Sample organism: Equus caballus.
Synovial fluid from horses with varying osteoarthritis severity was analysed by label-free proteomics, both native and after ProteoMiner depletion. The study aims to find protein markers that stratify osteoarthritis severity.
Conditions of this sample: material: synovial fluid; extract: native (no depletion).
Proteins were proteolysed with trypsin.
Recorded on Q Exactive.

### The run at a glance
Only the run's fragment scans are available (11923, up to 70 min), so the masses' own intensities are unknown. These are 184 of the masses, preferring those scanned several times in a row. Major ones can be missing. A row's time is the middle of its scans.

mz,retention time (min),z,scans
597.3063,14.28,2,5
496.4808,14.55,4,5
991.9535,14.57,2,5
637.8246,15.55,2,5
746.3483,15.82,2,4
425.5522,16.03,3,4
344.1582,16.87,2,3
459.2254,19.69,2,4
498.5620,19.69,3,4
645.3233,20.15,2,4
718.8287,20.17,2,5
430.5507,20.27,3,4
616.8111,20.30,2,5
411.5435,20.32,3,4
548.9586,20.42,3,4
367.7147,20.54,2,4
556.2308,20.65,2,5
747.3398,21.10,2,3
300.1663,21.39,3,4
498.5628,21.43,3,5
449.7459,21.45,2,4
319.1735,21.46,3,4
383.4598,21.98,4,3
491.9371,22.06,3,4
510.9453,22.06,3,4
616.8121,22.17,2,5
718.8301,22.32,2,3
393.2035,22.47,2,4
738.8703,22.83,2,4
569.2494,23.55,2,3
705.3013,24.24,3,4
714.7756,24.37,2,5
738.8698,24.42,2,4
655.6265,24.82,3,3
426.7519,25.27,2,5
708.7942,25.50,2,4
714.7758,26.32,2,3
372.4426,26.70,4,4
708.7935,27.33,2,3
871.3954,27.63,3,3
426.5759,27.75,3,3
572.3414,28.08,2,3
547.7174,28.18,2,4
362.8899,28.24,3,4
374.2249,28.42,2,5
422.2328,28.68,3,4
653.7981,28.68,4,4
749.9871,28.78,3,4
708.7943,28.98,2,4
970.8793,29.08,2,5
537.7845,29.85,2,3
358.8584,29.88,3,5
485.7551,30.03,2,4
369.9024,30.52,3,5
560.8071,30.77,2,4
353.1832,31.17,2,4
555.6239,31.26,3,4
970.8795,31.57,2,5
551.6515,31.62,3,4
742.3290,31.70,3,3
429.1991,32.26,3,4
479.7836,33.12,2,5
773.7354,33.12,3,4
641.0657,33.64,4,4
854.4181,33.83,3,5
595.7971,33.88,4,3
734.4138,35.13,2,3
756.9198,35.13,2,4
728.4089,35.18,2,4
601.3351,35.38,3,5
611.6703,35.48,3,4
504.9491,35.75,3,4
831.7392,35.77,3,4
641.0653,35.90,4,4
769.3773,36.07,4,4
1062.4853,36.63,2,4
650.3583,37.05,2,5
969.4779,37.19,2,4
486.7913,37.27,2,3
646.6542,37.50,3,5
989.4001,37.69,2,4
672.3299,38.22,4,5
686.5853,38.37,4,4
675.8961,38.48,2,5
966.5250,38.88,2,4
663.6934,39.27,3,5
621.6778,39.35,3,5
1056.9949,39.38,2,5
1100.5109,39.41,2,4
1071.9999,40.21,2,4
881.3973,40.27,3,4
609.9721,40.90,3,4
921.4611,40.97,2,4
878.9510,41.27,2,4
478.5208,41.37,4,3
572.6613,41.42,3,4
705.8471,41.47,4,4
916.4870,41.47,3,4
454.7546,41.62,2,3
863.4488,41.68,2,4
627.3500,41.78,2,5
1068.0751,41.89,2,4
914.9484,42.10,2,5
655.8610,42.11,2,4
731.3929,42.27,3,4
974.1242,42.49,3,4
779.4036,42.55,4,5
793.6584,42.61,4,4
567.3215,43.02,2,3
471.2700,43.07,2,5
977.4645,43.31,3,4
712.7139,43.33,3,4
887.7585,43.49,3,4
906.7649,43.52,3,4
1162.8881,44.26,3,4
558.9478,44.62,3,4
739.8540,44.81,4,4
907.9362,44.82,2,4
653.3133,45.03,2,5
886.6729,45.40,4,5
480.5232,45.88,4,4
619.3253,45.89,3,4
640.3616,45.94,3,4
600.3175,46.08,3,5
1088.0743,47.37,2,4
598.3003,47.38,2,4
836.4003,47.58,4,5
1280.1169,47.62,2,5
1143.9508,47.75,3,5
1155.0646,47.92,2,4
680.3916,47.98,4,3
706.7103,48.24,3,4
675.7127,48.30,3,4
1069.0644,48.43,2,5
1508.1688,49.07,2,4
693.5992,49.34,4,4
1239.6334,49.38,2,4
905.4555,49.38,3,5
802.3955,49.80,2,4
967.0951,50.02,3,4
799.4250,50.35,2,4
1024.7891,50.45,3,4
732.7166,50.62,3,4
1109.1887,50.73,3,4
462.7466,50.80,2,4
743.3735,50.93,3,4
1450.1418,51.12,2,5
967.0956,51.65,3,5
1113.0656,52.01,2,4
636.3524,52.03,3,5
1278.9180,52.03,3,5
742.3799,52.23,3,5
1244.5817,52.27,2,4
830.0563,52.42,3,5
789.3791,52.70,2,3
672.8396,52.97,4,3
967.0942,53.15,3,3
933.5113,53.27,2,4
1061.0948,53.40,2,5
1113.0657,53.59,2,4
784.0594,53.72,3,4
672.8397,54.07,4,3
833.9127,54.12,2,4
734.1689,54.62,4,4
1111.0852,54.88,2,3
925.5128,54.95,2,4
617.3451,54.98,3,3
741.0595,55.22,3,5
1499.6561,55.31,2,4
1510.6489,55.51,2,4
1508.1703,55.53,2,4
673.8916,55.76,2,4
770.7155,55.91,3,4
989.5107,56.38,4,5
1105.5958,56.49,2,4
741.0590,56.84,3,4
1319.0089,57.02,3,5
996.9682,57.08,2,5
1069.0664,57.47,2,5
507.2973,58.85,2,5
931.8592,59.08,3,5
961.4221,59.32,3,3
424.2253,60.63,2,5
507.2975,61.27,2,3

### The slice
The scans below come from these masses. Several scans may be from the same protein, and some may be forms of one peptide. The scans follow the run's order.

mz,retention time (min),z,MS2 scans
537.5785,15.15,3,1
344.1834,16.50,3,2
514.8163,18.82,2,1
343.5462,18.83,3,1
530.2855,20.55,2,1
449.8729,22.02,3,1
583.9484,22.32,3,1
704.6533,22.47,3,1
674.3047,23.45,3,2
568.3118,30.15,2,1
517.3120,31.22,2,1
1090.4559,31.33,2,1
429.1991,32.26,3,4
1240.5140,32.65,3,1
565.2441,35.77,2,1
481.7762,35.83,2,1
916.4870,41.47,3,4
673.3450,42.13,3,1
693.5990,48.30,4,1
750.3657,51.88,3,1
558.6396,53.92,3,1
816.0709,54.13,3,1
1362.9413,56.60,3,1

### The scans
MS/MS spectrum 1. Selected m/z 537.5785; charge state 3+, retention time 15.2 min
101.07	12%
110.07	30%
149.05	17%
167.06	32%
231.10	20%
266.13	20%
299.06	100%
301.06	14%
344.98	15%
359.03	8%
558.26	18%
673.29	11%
Best match: HQTVEQNTDGRNPD - 0.90
Protein: Serotransferrin (TF, P27425)
Fragment matches: imm(Q) at 101.07, imm(H) at 110.07, y2 at 231.10, b2 at 266.13, y5 at 558.26, y6 at 673.29

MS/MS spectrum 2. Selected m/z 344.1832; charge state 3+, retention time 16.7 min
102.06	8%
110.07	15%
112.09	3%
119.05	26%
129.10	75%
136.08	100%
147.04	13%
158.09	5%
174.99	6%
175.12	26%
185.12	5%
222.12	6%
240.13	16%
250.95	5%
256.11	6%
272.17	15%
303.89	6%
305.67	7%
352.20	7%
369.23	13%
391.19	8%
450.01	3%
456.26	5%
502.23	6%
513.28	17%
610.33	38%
Best match: YEKPGSPPR - 0.99
Protein: Fibronectin (FN1, Q28377)
Fragment matches: imm(E) at 102.06, imm(R-NH3) at 112.09, imm(Y) at 136.08, y1-NH3 at 158.09, y1 at 175.12, y3 2+ at 185.12, y2 at 272.17, y6 2+ at 305.67, y3-NH3 at 352.20, y3 at 369.23, y4 at 456.26, y5 at 513.28, y6 at 610.33

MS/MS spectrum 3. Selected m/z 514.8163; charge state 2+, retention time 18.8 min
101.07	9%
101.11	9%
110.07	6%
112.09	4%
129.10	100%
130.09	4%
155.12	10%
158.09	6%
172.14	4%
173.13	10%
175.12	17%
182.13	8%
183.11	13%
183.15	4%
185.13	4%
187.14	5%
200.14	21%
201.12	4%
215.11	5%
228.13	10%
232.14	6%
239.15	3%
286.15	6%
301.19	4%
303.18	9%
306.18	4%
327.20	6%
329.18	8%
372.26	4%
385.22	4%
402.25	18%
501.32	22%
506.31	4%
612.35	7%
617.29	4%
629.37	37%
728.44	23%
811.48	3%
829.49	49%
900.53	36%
Best match: KATVQVVAGR - 0.99
Protein: Thiol proteinase inhibitor (KNG1, A0A5F5PUE2)
Fragment matches: imm(Q) at 101.07, a1 at 101.11, imm(R-NH3) at 112.09, y1-NH3 at 158.09, a2 at 172.14, internal-TV-CO at 173.13, y1 at 175.12, b2-H2O at 182.13, b2-NH3 at 183.11, b2 at 200.14, internal-TV at 201.12, y2-NH3 at 215.11, internal-VQ at 228.13, y2 at 232.14, y3-NH3 at 286.15, b3 at 301.19, y3 at 303.18, internal-VQV at 327.20, internal-TVQ at 329.18, y4-NH3 at 385.22, y4 at 402.25, y5 at 501.32, precursor-NH3 2+ at 506.31, y6-NH3 at 612.35, y6 at 629.37, y7 at 728.44, y8-H2O at 811.48, y8 at 829.49, y9 at 900.53

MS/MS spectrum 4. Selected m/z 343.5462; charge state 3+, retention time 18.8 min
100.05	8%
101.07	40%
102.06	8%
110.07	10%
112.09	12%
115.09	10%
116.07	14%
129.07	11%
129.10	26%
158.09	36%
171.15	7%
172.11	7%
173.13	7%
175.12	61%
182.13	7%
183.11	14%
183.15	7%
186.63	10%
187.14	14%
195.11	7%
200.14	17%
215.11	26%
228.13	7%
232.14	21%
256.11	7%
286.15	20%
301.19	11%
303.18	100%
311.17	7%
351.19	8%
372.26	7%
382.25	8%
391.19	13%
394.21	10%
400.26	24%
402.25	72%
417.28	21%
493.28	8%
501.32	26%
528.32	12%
The same neutral mass as scan 3, in a different charge state and at about the same time. Shared peaks include that scan's b2, b3, y1, y2, y3, y4 and y5.
Best match: KATVQVVAGR - 0.99
Protein: Thiol proteinase inhibitor (KNG1, A0A5F5PUE2)
Fragment matches: imm(Q) at 101.07, imm(R-NH3) at 112.09, internal-AG at 129.07, y1-NH3 at 158.09, y1 at 175.12, b2-H2O at 182.13, b2-NH3 at 183.11, b2 at 200.14, y2-NH3 at 215.11, internal-VQ at 228.13, y2 at 232.14, y3-NH3 at 286.15, b3 at 301.19, y3 at 303.18, a4 at 372.26, b4-H2O at 382.25, b4 at 400.26, y4 at 402.25, y5 at 501.32, b5 at 528.32

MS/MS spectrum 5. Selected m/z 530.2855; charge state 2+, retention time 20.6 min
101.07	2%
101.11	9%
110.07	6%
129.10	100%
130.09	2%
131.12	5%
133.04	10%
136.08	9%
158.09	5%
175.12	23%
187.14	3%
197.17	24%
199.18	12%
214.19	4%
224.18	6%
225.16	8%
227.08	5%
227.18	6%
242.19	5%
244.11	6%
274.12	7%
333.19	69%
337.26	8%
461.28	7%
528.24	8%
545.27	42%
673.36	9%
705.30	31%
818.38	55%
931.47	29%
Best match: KLLAPDC[Carbamidomethyl]SR - 0.99
Protein: Unconventional myosin-VIIb (MYO7B, A0A5F5PGA0)
Fragment matches: a1 at 101.11, imm(C(cam)) at 133.04, y1-NH3 at 158.09, y1 at 175.12, a2 at 214.19, b2-H2O at 224.18, b2-NH3 at 225.16, b2 at 242.19, b3-H2O at 337.26, y6 at 705.30, y7 at 818.38, y8 at 931.47

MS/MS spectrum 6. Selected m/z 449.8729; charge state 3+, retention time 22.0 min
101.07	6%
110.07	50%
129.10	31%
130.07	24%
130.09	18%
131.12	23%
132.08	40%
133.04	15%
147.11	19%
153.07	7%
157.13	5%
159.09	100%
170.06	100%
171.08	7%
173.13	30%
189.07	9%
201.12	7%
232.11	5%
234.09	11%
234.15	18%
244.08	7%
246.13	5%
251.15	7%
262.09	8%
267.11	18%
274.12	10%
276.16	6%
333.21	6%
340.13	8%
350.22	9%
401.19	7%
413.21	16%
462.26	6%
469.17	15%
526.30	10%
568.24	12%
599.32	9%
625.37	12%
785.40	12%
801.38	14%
Best match: WC[Carbamidomethyl]TVSN[Deamidated]HEVSK - 0.95
Protein: Serotransferrin (TF, P27425)
Fragment matches: imm(H) at 110.07, y1-H2O at 129.10, y1-NH3 at 130.09, imm(C(cam)) at 133.04, y1 at 147.11, imm(W) at 159.09, y2 at 234.15, y3 at 333.21, internal-SN[Deamidated]H at 340.13, y7 2+ at 401.19, y4 at 462.26, internal-SN[Deamidated]HE at 469.17, y5 at 599.32, y7 at 801.38

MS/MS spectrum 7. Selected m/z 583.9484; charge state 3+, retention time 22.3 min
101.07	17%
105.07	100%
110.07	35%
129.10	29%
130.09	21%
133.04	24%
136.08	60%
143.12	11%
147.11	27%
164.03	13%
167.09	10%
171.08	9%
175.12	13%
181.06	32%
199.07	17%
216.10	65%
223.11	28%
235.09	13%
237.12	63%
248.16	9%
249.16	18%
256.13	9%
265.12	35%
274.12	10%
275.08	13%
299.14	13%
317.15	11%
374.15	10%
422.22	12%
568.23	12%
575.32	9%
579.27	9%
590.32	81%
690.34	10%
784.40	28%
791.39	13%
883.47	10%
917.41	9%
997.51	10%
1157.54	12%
Best match: SQTYIC[Carbamidomethyl]NVGHPASSTK - 0.75; alternatively anything else - 0.25
Fragment matches: imm(Q) at 101.07, imm(H) at 110.07, y1-H2O at 129.10, y1-NH3 at 130.09, imm(C(cam)) at 133.04, imm(Y) at 136.08, y1 at 147.11, b2-NH3 at 199.07, b2 at 216.10, internal-TY-CO at 237.12, y2 at 248.16, internal-PAS at 256.13, internal-TY at 265.12, internal-IC[Carbamidomethyl] at 274.12, internal-C[Carbamidomethyl]N at 275.08, b3-H2O at 299.14, b3 at 317.15, internal-C[Carbamidomethyl]NV at 374.15, y4 at 422.22, y11 2+ at 579.27, y6 at 590.32, y8 at 784.40, y9 at 883.47, y10 at 997.51, y11 at 1157.54

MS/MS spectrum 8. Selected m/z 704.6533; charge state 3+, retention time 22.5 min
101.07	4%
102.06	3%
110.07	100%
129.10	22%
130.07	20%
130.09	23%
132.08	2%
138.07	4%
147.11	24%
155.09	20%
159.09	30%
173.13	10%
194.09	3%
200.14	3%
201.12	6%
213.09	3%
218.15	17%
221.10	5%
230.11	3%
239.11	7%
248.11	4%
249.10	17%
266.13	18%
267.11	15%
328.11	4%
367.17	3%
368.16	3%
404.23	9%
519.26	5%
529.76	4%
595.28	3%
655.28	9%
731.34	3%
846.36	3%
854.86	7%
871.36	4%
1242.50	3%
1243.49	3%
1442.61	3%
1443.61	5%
Best match: HQTVEQN[Deamidated]TDGRNPDDWAK - 0.40; alternatively HQTVEQNTDGRN[Deamidated]PDDWAK - 0.35; alternatively HQTVEQ[Deamidated]NTDGRNPDDWAK - 0.25
These differ only in where the modification sits.
Protein: Serotransferrin (TF, P27425)
Fragment matches for the first candidate: imm(Q) at 101.07, imm(E) at 102.06, imm(H) at 110.07, y1-H2O at 129.10, y1-NH3 at 130.09, y1 at 147.11, imm(W) at 159.09, y2-H2O at 200.14, y2-NH3 at 201.12, internal-PD at 213.09, y2 at 218.15, internal-QT at 230.11, b2-H2O at 248.11, b2-NH3 at 249.10, b2 at 266.13, internal-PDD at 328.11, b3 at 367.17, y3 at 404.23, y4 at 519.26, y9 2+ at 529.76, b5 at 595.28, y6 at 731.34, b15 2+ at 854.86

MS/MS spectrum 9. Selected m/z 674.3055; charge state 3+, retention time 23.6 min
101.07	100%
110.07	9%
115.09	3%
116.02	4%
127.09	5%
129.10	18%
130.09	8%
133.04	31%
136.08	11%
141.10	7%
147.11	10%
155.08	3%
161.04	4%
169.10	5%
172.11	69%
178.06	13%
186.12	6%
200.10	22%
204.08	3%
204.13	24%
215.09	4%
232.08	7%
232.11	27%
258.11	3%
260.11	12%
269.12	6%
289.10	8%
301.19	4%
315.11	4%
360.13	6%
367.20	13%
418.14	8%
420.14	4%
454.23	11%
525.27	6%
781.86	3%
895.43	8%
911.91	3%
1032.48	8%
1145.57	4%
Best match: [Carbamidomethyl]-AAC[Carbamidomethyl]VC[Carbamidomethyl]QELHNQQASYGK - 0.70; alternatively anything else - 0.30
Protein: Serotransferrin (TF, P27425), if the peptide is right
Fragment matches: a1 at 101.07, imm(H) at 110.07, y1-H2O at 129.10, y1-NH3 at 130.09, imm(C(cam)) at 133.04, imm(Y) at 136.08, y1 at 147.11, a2 at 172.11, y2-H2O at 186.12, b2 at 200.10, internal-AC[Carbamidomethyl]-CO at 204.08, y2 at 204.13, internal-AC[Carbamidomethyl] at 232.08, internal-C[Carbamidomethyl]V-CO at 232.11, internal-QE at 258.11, internal-C[Carbamidomethyl]V at 260.11, internal-C[Carbamidomethyl]Q at 289.10, b3 at 360.13, y3 at 367.20, internal-C[Carbamidomethyl]QE at 418.14, internal-C[Carbamidomethyl]VC[Carbamidomethyl] at 420.14, y4 at 454.23, y5 at 525.27, y13 2+ at 781.86, y8 at 895.43, y9 at 1032.48, y10 at 1145.57

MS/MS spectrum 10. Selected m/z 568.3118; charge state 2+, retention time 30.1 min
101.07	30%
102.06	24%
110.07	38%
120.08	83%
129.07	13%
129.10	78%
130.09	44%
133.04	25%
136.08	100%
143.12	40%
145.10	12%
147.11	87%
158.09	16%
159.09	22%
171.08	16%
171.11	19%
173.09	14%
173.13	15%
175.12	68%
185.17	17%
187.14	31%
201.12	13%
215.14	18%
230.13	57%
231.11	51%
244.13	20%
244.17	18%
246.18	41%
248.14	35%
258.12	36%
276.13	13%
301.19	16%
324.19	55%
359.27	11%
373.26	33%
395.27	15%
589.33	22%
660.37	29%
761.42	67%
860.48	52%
Best match: QFVTATDVVR - 0.99
Protein: Lymphocyte cytosolic protein 1 (LCP1, A0A5F5Q0H5)
Fragment matches: a1 at 101.07, imm(F) at 120.08, y1-NH3 at 158.09, y1 at 175.12, a2 at 248.14, b2-H2O at 258.12, b2 at 276.13, y3 at 373.26, y5 at 589.33, y6 at 660.37, y7 at 761.42, y8 at 860.48

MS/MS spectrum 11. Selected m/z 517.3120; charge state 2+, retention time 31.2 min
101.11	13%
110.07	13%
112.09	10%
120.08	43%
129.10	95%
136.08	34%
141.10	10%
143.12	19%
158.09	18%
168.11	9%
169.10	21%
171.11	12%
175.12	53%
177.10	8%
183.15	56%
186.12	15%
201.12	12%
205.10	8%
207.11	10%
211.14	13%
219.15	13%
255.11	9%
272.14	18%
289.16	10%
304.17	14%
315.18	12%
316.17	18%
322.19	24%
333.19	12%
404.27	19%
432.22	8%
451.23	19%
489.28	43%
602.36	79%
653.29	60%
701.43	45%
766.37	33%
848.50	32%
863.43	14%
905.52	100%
Best match: KGFVLSLNR - 0.99
Protein: Fetuin B (FETUB, F6RRV1)
Fragment matches: a1 at 101.11, imm(R-NH3) at 112.09, imm(F) at 120.08, y1-NH3 at 158.09, b2-H2O at 168.11, b2-NH3 at 169.10, y1 at 175.12, internal-GF-CO at 177.10, b2 at 186.12, internal-LS at 201.12, internal-GF at 205.10, y2-NH3 at 272.14, y2 at 289.16, internal-GFV at 304.17, b3-H2O at 315.18, b3-NH3 at 316.17, b3 at 333.19, y4 at 489.28, y5 at 602.36, y6 at 701.43, y7 at 848.50, y8 at 905.52
Apparently also in the isolation window: VAPLSDEFR (2+, m/z 517.27): b2 at 171.11, y2 at 322.19, y3 at 451.23, y5 at 653.29, y6 at 766.37, y7 at 863.43

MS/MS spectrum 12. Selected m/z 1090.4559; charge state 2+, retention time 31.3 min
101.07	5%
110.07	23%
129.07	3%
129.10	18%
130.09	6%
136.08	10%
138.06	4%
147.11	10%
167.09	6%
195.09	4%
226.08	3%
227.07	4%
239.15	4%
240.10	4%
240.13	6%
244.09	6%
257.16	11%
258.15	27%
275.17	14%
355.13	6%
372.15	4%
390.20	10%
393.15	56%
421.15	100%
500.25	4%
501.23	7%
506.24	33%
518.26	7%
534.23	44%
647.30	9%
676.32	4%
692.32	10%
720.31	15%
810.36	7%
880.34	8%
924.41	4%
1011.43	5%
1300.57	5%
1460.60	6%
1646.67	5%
Best match: [Gln->pyro-Glu]-QDGHLWC[Carbamidomethyl]STTSNYEQDQK - 0.99
Protein: Fibronectin (FN1, Q28377)
Fragment matches: imm(Q) at 101.07, imm(H) at 110.07, y1-H2O at 129.10, y1-NH3 at 130.09, imm(Y) at 136.08, y1 at 147.11, internal-GH-CO at 167.09, internal-GH at 195.09, b2 at 227.07, internal-QD at 244.09, y2-H2O at 257.16, y2-NH3 at 258.15, y2 at 275.17, internal-QDQ at 372.15, y3 at 390.20, a4 at 393.15, b4 at 421.15, y4-H2O at 500.25, y4-NH3 at 501.23, a5 at 506.24, y4 at 518.26, b5 at 534.23, y5 at 647.30, a6 at 692.32, b6 at 720.31, y6 at 810.36, b7 at 880.34, y7 at 924.41, y8 at 1011.43, y11 at 1300.57, y12 at 1460.60, y13 at 1646.67

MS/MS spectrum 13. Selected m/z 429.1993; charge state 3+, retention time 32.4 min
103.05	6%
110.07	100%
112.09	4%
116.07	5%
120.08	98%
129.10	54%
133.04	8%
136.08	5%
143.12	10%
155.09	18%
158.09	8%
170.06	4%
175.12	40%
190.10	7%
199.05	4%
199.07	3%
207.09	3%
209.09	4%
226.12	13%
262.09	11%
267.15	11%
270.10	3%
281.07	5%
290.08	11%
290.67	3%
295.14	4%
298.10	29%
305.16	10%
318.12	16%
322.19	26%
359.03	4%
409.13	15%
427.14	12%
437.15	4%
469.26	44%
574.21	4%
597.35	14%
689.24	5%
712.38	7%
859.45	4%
Best match: HC[Carbamidomethyl]EFDKFFR - 0.99
Protein: Serotransferrin (TF, P27425)
Fragment matches: imm(H) at 110.07, imm(R-NH3) at 112.09, imm(F) at 120.08, imm(C(cam)) at 133.04, y1-NH3 at 158.09, y1 at 175.12, internal-C[Carbamidomethyl]E-CO at 262.09, internal-FF-CO at 267.15, a2 at 270.10, internal-C[Carbamidomethyl]E at 290.08, y4-NH3 2+ at 290.67, internal-FF at 295.14, b2 at 298.10, y2-NH3 at 305.16, y2 at 322.19, b3-H2O at 409.13, b3 at 427.14, internal-C[Carbamidomethyl]EF at 437.15, y3 at 469.26, b4 at 574.21, y4 at 597.35, b5 at 689.24, y5 at 712.38, y6 at 859.45

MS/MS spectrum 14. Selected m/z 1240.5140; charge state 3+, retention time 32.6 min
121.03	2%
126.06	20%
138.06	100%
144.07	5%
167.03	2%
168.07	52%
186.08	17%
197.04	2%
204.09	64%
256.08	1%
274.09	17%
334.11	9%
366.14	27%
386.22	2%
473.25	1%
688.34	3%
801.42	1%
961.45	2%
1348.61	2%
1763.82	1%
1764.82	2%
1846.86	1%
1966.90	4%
Best match: NSTLC[Carbamidomethyl]NLC[Carbamidomethyl]IGSASGPGR with an N-glycan of about 1956 Da, composition not settled - 0.90
Protein: Serotransferrin (TF, P27425)
Fragment matches: HexNAc fragment at 138.06, HexNAc fragment at 144.07, HexNAc-2H2O at 168.07, HexNAc-H2O at 186.08, HexNAc at 204.09, HexHexNAc at 366.14, y4 at 386.22, y5 at 473.25, y8 at 688.34, y9 at 801.42, y10 at 961.45, y13 at 1348.61, Y0 at 1763.82, Y0 isotope at 1764.82, Y1 at 1966.90

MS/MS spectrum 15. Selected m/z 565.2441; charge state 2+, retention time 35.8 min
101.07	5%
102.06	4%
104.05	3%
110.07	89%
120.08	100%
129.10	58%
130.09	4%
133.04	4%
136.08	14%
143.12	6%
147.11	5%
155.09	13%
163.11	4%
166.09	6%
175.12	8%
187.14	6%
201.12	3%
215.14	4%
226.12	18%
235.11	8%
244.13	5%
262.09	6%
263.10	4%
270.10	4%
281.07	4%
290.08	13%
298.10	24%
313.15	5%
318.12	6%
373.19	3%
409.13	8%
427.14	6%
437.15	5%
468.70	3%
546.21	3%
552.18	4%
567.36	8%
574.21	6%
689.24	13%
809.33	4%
Against scan 13, the neutral mass is about 156.10 Da lighter. Shared peaks include that scan's b2, b3, b4 and b5. Moved by the same mass: that scan's y2 to 166.09 (y1 here), y3 to 313.15 (y2 here).
Best match: HC[Carbamidomethyl]EFDKFF - 0.99
Protein: Serotransferrin (TF, P27425)
Fragment matches: imm(E) at 102.06, imm(H) at 110.07, imm(F) at 120.08, imm(C(cam)) at 133.04, y1 at 166.09, internal-FD-CO at 235.11, internal-DK at 244.13, internal-C[Carbamidomethyl]E-CO at 262.09, internal-FD at 263.10, a2 at 270.10, internal-C[Carbamidomethyl]E at 290.08, b2 at 298.10, y2 at 313.15, b3-H2O at 409.13, b3 at 427.14, internal-C[Carbamidomethyl]EF at 437.15, a4 at 546.21, internal-C[Carbamidomethyl]EFD at 552.18, b4 at 574.21, b5 at 689.24

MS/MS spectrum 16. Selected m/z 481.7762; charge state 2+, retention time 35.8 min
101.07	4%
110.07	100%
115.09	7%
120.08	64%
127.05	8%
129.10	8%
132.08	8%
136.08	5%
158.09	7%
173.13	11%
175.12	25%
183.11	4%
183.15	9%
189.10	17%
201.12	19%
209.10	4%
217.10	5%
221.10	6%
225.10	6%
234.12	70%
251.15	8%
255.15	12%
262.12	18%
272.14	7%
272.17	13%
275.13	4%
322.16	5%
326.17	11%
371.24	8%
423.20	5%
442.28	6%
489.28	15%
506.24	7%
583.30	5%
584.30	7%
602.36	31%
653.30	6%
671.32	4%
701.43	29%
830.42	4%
Compared with scan 11, this peptide measures about 71.07 Da lighter. The peaks in common include that scan's y1, y4, y5 and y6. Shifted by that mass: scan 11's b3 to 262.12 (b2 here).
Best match: [Carbamidomethyl]-GFVLSLNR - 0.70; alternatively anything else - 0.30
Protein: Fetuin B (FETUB, F6RRV1), if the peptide is right
Fragment matches: imm(F) at 120.08, y1-NH3 at 158.09, internal-LS-CO at 173.13, y1 at 175.12, internal-LS-H2O at 183.11, internal-LS at 201.12, a2 at 234.12, b2 at 262.12, y2-NH3 at 272.14, y4 at 489.28, y5 at 602.36, y6 at 701.43

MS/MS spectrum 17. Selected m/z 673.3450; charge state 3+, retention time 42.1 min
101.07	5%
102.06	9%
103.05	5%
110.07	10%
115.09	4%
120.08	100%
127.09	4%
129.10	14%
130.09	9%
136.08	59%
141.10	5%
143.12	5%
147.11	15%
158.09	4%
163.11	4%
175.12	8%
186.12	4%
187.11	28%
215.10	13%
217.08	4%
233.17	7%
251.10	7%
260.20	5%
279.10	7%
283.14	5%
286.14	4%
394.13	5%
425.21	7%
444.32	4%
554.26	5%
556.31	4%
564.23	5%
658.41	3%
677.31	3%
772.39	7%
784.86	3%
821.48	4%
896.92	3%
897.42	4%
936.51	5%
Best match: [Carbamidomethyl]-KAEGISEFYDYDVALIK - 0.60; alternatively K[Carbamidomethyl]AEGISEFYDYDVALIK - 0.10; alternatively KAE[Carbamidomethyl]GISEFYDYDVALIK - 0.05; alternatively anything else - 0.25
These differ only in where the modification sits.
Protein: Complement factor B (CFB, A0A3Q2IDD2), if the peptide is right
Fragment matches for the first candidate: imm(E) at 102.06, imm(F) at 120.08, y1-H2O at 129.10, y1-NH3 at 130.09, imm(Y) at 136.08, y1 at 147.11, b1 at 186.12, internal-DV-CO at 187.11, internal-DV at 215.10, internal-SE at 217.08, internal-YD-CO at 251.10, y2 at 260.20, internal-YD at 279.10, internal-DVA at 286.14, internal-DYD at 394.13, b4-H2O at 425.21, y4 at 444.32, b5 at 556.31, y6 at 658.41, b7 at 772.39, y7 at 821.48, y8 at 936.51

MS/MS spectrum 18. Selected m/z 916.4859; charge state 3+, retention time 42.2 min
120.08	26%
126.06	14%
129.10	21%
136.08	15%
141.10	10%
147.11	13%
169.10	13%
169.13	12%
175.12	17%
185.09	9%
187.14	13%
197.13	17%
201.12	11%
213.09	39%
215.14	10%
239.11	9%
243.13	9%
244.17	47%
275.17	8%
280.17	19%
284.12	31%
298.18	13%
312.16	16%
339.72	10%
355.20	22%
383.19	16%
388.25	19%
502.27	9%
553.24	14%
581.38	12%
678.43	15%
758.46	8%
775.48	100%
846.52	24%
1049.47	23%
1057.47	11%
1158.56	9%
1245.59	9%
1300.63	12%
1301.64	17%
Best match: THAAGDPSGPSAPVTIEELAAPPPPVLR - 0.90
Protein: Alpha-1-B glycoprotein (A1BG, F6VJR6)
Fragment matches: y1 at 175.12, b2 at 239.11, internal-PVT-H2O at 280.17, internal-PVT at 298.18, y6 2+ at 339.72, internal-SAPV at 355.20, y7 2+ at 388.25, b6 at 553.24, y5 at 581.38, y6 at 678.43, y7-NH3 at 758.46, y7 at 775.48, y8 at 846.52, b12 at 1049.47, b14 at 1245.59

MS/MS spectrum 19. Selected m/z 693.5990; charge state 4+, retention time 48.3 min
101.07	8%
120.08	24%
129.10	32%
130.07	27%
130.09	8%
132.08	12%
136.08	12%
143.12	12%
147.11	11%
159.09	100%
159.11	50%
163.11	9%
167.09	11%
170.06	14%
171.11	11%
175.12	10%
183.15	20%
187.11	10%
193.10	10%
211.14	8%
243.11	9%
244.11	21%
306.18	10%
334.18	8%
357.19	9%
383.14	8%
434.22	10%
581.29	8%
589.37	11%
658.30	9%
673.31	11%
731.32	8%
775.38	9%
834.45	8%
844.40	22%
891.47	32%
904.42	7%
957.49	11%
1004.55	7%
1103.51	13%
Best match: SVDGKEDLIWGLLNQAQEH[Carbamidomethyl]FGTEK - 0.40; alternatively anything else - 0.60
Protein: Serotransferrin (TF, P27425), if the peptide is right
Fragment matches: imm(Q) at 101.07, imm(F) at 120.08, y1-H2O at 129.10, y1-NH3 at 130.09, internal-GL-CO at 143.12, y1 at 147.11, imm(W) at 159.09, a2 at 159.11, internal-GL at 171.11, b2 at 187.11, internal-NQ at 243.11, internal-WG at 244.11, internal-IWG at 357.19, y4 at 434.22, y5 at 581.29, y11 2+ at 673.31, b7 at 731.32, y6 at 775.38, b8 at 844.40, y7 at 904.42, b9 at 957.49, y9 at 1103.51

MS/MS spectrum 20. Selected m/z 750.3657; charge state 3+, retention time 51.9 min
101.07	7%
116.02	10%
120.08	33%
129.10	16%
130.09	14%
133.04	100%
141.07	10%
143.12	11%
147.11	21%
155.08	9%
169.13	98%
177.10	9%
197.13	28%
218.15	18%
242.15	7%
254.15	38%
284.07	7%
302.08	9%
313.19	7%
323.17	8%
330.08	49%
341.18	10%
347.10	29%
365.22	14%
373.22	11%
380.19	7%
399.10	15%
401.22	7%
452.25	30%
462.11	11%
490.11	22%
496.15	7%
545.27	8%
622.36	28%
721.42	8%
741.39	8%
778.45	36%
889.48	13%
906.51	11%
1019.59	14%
Best match: C[Pyro-carbamidomethyl]DAC[Carbamidomethyl]PVGFSGPVLQGVGISFAK - 0.70; alternatively anything else - 0.30
Protein: Thrombospondin-4 (THBS4, F7E0P3), if the peptide is right
Fragment matches: imm(Q) at 101.07, a1 at 116.02, imm(F) at 120.08, y1-H2O at 129.10, y1-NH3 at 130.09, imm(C(cam)) at 133.04, y1 at 147.11, internal-GP at 155.08, internal-PV-CO at 169.13, internal-PV at 197.13, y2 at 218.15, internal-LQ at 242.15, internal-PVG at 254.15, a3 at 302.08, b3 at 330.08, internal-SGPV at 341.18, internal-DAC[Carbamidomethyl] at 347.10, y3 at 365.22, internal-PVGF at 401.22, y4 at 452.25, a4 at 462.11, b4 at 490.11, internal-PVGFSG at 545.27, y6 at 622.36, y7 at 721.42, y8 at 778.45, y9-NH3 at 889.48, y9 at 906.51, y10 at 1019.59

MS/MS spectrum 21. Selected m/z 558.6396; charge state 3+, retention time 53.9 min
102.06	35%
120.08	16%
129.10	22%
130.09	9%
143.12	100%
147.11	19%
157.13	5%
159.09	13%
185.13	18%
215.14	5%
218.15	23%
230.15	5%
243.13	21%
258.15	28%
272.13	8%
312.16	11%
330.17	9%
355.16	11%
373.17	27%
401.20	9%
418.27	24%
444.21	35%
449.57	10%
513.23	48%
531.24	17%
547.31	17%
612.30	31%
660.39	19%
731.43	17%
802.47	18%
Best match: [Carbamidomethyl]-LSDASVLEAALESLAK - 0.70; alternatively anything else - 0.30
Protein: Fetuin B (FETUB, F6RRV1), if the peptide is right
Fragment matches: imm(E) at 102.06, y1-H2O at 129.10, y1-NH3 at 130.09, a1 at 143.12, y1 at 147.11, internal-AL-CO at 157.13, internal-AL at 185.13, internal-LE-CO at 215.14, y2 at 218.15, a2 at 230.15, internal-LE at 243.13, b2 at 258.15, internal-EAA at 272.13, internal-LES-H2O at 312.16, internal-LES at 330.17, b3-H2O at 355.16, b3 at 373.17, internal-ALES at 401.20, y4 at 418.27, b4 at 444.21, b5-H2O at 513.23, b5 at 531.24, y5 at 547.31, b6-H2O at 612.30, y6 at 660.39, y7 at 731.43, y8 at 802.47

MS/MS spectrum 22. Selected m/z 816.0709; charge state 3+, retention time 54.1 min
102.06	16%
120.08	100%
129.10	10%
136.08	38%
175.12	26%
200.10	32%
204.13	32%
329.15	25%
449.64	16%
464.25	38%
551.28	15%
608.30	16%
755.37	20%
Best match: AQEIFGSDENLVFQLFGSPYGK - 0.90
Protein: Transferrin (TF, F6PKE1)
Fragment matches: imm(E) at 102.06, imm(F) at 120.08, y1-H2O at 129.10, imm(Y) at 136.08, b2 at 200.10, y2 at 204.13, b3 at 329.15, y4 at 464.25, y5 at 551.28, y6 at 608.30, y7 at 755.37

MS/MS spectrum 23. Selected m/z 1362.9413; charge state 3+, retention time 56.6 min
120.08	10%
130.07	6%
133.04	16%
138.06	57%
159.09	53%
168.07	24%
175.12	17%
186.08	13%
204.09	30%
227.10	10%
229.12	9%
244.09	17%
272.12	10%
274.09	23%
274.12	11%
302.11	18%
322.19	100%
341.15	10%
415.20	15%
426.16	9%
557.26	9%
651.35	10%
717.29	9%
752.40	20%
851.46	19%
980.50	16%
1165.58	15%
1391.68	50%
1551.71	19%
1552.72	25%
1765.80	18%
Best match: DGVGDIC[Carbamidomethyl]ETDFDQDQVIDWIDVC[Carbamidomethyl]PENAEVTLTDFR - 0.90
Protein: Thrombospondin-4 (THBS4, F7E0P3)
Fragment matches: imm(F) at 120.08, imm(C(cam)) at 133.04, imm(W) at 159.09, y1 at 175.12, internal-PE at 227.10, internal-DI at 229.12, internal-DQ at 244.09, b3 at 272.12, internal-DW-CO at 274.12, internal-DW at 302.11, y2 at 322.19, internal-PEN at 341.15, internal-IDW at 415.20, b5-H2O at 426.16, b6 at 557.26, y5 at 651.35, b7 at 717.29, y6 at 752.40, y7 at 851.46, y8 at 980.50, y10 at 1165.58, y12 at 1391.68, y13 at 1551.71, y13 isotope at 1552.72, y15 at 1765.80

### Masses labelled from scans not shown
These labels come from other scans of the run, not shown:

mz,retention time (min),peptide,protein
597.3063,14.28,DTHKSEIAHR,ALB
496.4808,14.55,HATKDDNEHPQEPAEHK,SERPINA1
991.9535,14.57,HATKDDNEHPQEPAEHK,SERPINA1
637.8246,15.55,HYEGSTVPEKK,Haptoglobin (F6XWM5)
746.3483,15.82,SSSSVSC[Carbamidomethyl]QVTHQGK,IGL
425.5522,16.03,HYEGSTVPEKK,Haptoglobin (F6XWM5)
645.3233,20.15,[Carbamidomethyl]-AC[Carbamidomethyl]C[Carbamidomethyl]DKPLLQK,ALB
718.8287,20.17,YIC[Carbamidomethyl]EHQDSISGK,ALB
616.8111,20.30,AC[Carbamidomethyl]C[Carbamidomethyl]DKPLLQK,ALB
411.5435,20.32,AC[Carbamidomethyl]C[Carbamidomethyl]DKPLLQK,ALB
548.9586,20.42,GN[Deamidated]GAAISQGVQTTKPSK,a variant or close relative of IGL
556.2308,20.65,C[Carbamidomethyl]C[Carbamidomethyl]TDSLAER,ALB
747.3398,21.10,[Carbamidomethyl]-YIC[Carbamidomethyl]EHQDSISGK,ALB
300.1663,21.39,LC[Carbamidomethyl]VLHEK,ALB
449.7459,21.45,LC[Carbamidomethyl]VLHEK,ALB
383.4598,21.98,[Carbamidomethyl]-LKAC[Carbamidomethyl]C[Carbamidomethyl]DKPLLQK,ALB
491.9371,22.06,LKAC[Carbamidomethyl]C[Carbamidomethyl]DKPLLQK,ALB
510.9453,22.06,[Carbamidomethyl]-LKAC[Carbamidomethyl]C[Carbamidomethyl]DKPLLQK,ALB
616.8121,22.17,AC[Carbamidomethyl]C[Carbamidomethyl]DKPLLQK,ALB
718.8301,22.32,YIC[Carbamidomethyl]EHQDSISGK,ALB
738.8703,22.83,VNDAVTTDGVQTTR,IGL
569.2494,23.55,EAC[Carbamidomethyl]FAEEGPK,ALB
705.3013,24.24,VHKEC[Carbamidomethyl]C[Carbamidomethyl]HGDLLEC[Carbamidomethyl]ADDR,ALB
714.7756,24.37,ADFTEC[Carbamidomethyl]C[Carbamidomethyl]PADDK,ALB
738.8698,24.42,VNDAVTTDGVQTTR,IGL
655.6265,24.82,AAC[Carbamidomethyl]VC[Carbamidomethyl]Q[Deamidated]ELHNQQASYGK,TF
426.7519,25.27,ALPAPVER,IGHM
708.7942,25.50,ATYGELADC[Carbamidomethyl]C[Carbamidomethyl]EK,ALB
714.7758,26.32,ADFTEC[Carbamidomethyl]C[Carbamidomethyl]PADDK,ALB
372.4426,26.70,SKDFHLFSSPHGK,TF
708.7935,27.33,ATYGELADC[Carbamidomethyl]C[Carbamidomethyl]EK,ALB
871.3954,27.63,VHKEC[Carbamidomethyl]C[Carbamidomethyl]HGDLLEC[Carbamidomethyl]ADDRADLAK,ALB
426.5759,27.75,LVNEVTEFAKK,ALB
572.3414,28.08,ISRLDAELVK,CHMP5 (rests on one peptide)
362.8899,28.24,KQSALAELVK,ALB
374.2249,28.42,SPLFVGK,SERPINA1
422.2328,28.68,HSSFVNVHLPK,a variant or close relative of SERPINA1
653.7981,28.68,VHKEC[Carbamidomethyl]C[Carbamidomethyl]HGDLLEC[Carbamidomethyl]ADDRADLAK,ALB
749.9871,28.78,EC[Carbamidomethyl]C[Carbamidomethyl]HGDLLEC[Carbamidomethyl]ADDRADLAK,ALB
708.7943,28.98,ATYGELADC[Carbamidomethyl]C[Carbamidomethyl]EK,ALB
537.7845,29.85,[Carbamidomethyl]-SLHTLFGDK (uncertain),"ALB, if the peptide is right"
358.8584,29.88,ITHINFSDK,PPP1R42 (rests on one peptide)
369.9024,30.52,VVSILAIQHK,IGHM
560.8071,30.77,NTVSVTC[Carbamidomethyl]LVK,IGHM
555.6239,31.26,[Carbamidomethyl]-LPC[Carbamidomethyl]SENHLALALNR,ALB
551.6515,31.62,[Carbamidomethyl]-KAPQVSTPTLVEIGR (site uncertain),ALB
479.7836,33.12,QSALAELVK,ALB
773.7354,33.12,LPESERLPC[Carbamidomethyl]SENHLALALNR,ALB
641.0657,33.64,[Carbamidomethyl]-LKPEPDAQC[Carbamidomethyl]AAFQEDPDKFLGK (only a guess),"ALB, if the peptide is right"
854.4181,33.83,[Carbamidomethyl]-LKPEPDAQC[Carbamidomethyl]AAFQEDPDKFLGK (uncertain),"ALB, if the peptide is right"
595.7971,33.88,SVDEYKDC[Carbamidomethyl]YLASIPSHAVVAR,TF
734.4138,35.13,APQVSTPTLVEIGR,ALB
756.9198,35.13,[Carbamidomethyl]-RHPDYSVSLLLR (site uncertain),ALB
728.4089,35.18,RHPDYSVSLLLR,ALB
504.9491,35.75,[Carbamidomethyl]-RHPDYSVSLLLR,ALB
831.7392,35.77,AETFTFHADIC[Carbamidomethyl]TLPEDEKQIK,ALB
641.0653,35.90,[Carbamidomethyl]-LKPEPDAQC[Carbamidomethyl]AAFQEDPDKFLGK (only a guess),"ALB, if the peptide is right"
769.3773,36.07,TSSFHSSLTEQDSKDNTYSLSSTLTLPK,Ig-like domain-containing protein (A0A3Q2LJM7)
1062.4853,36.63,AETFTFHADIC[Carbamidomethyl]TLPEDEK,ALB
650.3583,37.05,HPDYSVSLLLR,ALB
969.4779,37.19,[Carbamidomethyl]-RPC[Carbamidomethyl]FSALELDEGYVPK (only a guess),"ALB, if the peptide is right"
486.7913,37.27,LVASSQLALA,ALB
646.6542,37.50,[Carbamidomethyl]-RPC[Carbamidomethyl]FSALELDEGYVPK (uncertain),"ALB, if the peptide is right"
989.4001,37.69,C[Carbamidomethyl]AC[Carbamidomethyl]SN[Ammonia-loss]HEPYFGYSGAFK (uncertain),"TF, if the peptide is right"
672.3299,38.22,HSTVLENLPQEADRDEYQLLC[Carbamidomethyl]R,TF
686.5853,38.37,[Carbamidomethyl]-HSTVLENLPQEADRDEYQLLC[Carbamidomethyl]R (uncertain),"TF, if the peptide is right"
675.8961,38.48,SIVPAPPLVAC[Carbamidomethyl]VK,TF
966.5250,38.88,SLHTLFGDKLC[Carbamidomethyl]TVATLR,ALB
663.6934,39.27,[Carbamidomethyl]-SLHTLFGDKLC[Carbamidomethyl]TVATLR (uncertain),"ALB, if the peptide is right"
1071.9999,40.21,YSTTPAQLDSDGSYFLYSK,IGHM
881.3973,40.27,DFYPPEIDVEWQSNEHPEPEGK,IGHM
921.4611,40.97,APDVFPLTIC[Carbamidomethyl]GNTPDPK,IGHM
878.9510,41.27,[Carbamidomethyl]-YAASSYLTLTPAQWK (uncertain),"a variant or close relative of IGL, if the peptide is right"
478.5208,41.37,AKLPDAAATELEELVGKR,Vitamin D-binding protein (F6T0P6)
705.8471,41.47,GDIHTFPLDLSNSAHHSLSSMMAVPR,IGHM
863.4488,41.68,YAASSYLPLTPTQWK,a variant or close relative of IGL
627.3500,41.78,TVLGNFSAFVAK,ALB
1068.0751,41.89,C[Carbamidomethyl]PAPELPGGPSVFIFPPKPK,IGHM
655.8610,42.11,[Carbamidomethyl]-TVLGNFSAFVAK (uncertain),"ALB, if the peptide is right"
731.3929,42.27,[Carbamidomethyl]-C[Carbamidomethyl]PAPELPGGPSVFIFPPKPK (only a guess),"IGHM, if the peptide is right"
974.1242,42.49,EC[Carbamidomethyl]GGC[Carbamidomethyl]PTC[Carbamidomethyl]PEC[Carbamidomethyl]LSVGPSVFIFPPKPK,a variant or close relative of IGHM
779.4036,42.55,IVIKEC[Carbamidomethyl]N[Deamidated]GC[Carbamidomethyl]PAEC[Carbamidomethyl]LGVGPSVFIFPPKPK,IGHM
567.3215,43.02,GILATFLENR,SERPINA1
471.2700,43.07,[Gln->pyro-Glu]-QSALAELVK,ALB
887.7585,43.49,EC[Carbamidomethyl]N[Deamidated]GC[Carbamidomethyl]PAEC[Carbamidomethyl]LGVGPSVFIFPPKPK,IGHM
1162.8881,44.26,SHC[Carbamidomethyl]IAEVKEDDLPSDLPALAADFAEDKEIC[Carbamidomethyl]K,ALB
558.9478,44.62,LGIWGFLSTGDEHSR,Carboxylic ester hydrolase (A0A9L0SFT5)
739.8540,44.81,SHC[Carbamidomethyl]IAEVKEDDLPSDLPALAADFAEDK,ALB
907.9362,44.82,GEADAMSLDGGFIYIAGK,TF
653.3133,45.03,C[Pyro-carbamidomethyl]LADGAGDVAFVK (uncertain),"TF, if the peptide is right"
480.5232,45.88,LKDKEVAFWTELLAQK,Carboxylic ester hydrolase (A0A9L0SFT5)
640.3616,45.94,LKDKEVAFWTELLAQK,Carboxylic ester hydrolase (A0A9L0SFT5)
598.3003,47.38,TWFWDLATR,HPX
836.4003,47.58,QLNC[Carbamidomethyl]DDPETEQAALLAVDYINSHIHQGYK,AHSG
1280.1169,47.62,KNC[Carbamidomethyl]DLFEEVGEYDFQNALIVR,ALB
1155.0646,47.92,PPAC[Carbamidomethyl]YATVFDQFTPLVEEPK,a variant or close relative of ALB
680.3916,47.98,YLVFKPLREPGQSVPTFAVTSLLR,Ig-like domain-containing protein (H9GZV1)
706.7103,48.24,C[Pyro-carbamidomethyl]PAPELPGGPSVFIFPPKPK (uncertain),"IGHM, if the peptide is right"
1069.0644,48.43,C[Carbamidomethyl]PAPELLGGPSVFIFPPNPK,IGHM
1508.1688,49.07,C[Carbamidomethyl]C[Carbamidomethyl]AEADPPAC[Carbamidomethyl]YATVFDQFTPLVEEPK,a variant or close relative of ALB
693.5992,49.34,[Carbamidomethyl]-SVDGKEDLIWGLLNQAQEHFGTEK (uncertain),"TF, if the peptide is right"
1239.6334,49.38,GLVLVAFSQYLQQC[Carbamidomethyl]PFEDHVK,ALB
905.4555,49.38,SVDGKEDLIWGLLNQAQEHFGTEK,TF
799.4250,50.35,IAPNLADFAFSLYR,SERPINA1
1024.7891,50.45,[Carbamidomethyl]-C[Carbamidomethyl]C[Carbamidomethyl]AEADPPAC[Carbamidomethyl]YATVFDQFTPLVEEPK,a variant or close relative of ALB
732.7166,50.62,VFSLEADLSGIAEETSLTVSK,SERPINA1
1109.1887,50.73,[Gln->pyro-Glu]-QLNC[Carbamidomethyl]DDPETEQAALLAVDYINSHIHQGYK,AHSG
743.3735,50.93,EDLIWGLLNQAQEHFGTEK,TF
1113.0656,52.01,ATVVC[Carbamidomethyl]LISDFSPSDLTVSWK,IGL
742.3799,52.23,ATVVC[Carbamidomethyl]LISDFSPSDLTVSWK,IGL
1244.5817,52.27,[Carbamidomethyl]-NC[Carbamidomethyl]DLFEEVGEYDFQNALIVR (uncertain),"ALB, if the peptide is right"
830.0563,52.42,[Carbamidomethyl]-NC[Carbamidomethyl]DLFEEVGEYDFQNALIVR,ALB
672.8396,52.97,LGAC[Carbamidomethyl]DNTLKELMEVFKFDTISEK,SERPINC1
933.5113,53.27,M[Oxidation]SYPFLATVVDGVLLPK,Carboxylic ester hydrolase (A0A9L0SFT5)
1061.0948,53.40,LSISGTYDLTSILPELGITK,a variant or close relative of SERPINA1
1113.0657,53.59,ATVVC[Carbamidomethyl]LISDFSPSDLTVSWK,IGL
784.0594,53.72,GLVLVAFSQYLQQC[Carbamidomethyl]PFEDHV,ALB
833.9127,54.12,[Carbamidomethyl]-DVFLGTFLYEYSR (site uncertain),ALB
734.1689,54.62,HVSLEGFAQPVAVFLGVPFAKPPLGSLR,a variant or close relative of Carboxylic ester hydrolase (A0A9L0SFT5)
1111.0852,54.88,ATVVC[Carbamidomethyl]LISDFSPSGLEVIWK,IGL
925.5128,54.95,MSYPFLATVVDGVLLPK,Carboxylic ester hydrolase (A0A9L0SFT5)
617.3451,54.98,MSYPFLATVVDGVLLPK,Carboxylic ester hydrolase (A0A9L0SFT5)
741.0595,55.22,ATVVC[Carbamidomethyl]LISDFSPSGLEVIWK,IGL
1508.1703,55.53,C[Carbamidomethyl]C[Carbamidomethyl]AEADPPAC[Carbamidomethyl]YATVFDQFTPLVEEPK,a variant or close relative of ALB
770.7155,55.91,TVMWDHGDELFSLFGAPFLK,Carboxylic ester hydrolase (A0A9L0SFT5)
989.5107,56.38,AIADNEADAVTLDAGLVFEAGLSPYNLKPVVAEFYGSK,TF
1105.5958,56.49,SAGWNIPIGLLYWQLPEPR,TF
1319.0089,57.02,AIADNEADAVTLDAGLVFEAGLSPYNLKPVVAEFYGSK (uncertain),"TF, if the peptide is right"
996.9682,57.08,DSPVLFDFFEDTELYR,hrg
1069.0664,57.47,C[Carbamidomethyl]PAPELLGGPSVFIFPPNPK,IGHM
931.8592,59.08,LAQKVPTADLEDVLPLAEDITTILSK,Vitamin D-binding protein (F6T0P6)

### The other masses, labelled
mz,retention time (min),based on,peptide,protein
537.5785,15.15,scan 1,HQTVEQNTDGRNPD,TF
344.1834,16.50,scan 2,YEKPGSPPR,FN1
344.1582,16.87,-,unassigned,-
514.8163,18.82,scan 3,KATVQVVAGR,KNG1
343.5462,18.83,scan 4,KATVQVVAGR,KNG1
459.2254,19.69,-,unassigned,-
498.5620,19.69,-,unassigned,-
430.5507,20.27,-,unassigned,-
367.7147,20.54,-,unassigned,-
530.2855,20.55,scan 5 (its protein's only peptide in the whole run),KLLAPDC[Carbamidomethyl]SR,MYO7B (rests on one peptide)
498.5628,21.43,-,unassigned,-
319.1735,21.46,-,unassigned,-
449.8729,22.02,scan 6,WC[Carbamidomethyl]TVSN[Deamidated]HEVSK,TF
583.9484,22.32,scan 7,SQTYIC[Carbamidomethyl]NVGHPASSTK (uncertain),-
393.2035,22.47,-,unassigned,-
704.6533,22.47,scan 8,HQTVEQN[Deamidated]TDGRNPDDWAK (site uncertain),TF
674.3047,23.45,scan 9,[Carbamidomethyl]-AAC[Carbamidomethyl]VC[Carbamidomethyl]QELHNQQASYGK (uncertain),"TF, if the peptide is right"
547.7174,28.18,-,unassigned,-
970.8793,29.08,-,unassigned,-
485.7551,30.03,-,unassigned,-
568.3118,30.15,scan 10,QFVTATDVVR,LCP1
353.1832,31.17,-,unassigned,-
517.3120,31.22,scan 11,KGFVLSLNR,FETUB
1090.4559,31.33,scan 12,[Gln->pyro-Glu]-QDGHLWC[Carbamidomethyl]STTSNYEQDQK,FN1
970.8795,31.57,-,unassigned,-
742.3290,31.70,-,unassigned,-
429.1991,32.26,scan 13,HC[Carbamidomethyl]EFDKFFR,TF
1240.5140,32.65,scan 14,"NSTLC[Carbamidomethyl]NLC[Carbamidomethyl]IGSASGPGR with an N-glycan of about 1956 Da, composition not settled",TF
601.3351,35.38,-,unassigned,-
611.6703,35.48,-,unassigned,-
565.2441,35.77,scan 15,HC[Carbamidomethyl]EFDKFF,TF
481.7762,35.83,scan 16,[Carbamidomethyl]-GFVLSLNR (uncertain),"FETUB, if the peptide is right"
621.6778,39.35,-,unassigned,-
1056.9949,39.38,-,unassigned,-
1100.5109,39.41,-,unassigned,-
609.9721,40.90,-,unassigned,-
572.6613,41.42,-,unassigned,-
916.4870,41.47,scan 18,THAAGDPSGPSAPVTIEELAAPPPPVLR,A1BG
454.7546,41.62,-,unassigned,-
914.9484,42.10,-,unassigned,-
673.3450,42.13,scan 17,[Carbamidomethyl]-KAEGISEFYDYDVALIK (uncertain),"CFB, if the peptide is right"
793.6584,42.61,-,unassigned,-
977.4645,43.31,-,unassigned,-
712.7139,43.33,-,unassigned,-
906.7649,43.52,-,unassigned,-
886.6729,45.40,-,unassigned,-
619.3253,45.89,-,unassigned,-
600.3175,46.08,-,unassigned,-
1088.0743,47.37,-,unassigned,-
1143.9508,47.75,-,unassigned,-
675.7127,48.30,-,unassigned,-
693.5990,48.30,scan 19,SVDGKEDLIWGLLNQAQEH[Carbamidomethyl]FGTEK (only a guess),"TF, if the peptide is right"
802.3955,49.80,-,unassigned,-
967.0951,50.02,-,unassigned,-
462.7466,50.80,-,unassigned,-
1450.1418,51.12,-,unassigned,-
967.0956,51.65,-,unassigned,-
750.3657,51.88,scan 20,C[Pyro-carbamidomethyl]DAC[Carbamidomethyl]PVGFSGPVLQGVGISFAK (uncertain),"THBS4, if the peptide is right"
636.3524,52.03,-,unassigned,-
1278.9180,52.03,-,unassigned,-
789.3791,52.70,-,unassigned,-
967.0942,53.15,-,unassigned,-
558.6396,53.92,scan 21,[Carbamidomethyl]-LSDASVLEAALESLAK (uncertain),"FETUB, if the peptide is right"
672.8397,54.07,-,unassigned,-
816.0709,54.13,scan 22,AQEIFGSDENLVFQLFGSPYGK,Transferrin (F6PKE1)
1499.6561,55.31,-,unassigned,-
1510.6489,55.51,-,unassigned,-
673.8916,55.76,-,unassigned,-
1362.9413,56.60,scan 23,DGVGDIC[Carbamidomethyl]ETDFDQDQVIDWIDVC[Carbamidomethyl]PENAEVTLTDFR,THBS4
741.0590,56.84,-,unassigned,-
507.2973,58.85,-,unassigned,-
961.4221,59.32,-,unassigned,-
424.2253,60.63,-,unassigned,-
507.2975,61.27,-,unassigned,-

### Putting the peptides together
- Scans 1, 6, 8, 13, 14 and 15: 6 peptides of Serotransferrin (TF, P27425). These scans cover residues 25-35, 497-505, 515-531 and 562-579 of its 706 residues. Scans 9 and 19 may belong here too.
- Scans 2 and 12: 2 peptides of Fibronectin (FN1, Q28377). These scans cover residues 380-397 and 2028-2036 of its 2477 residues.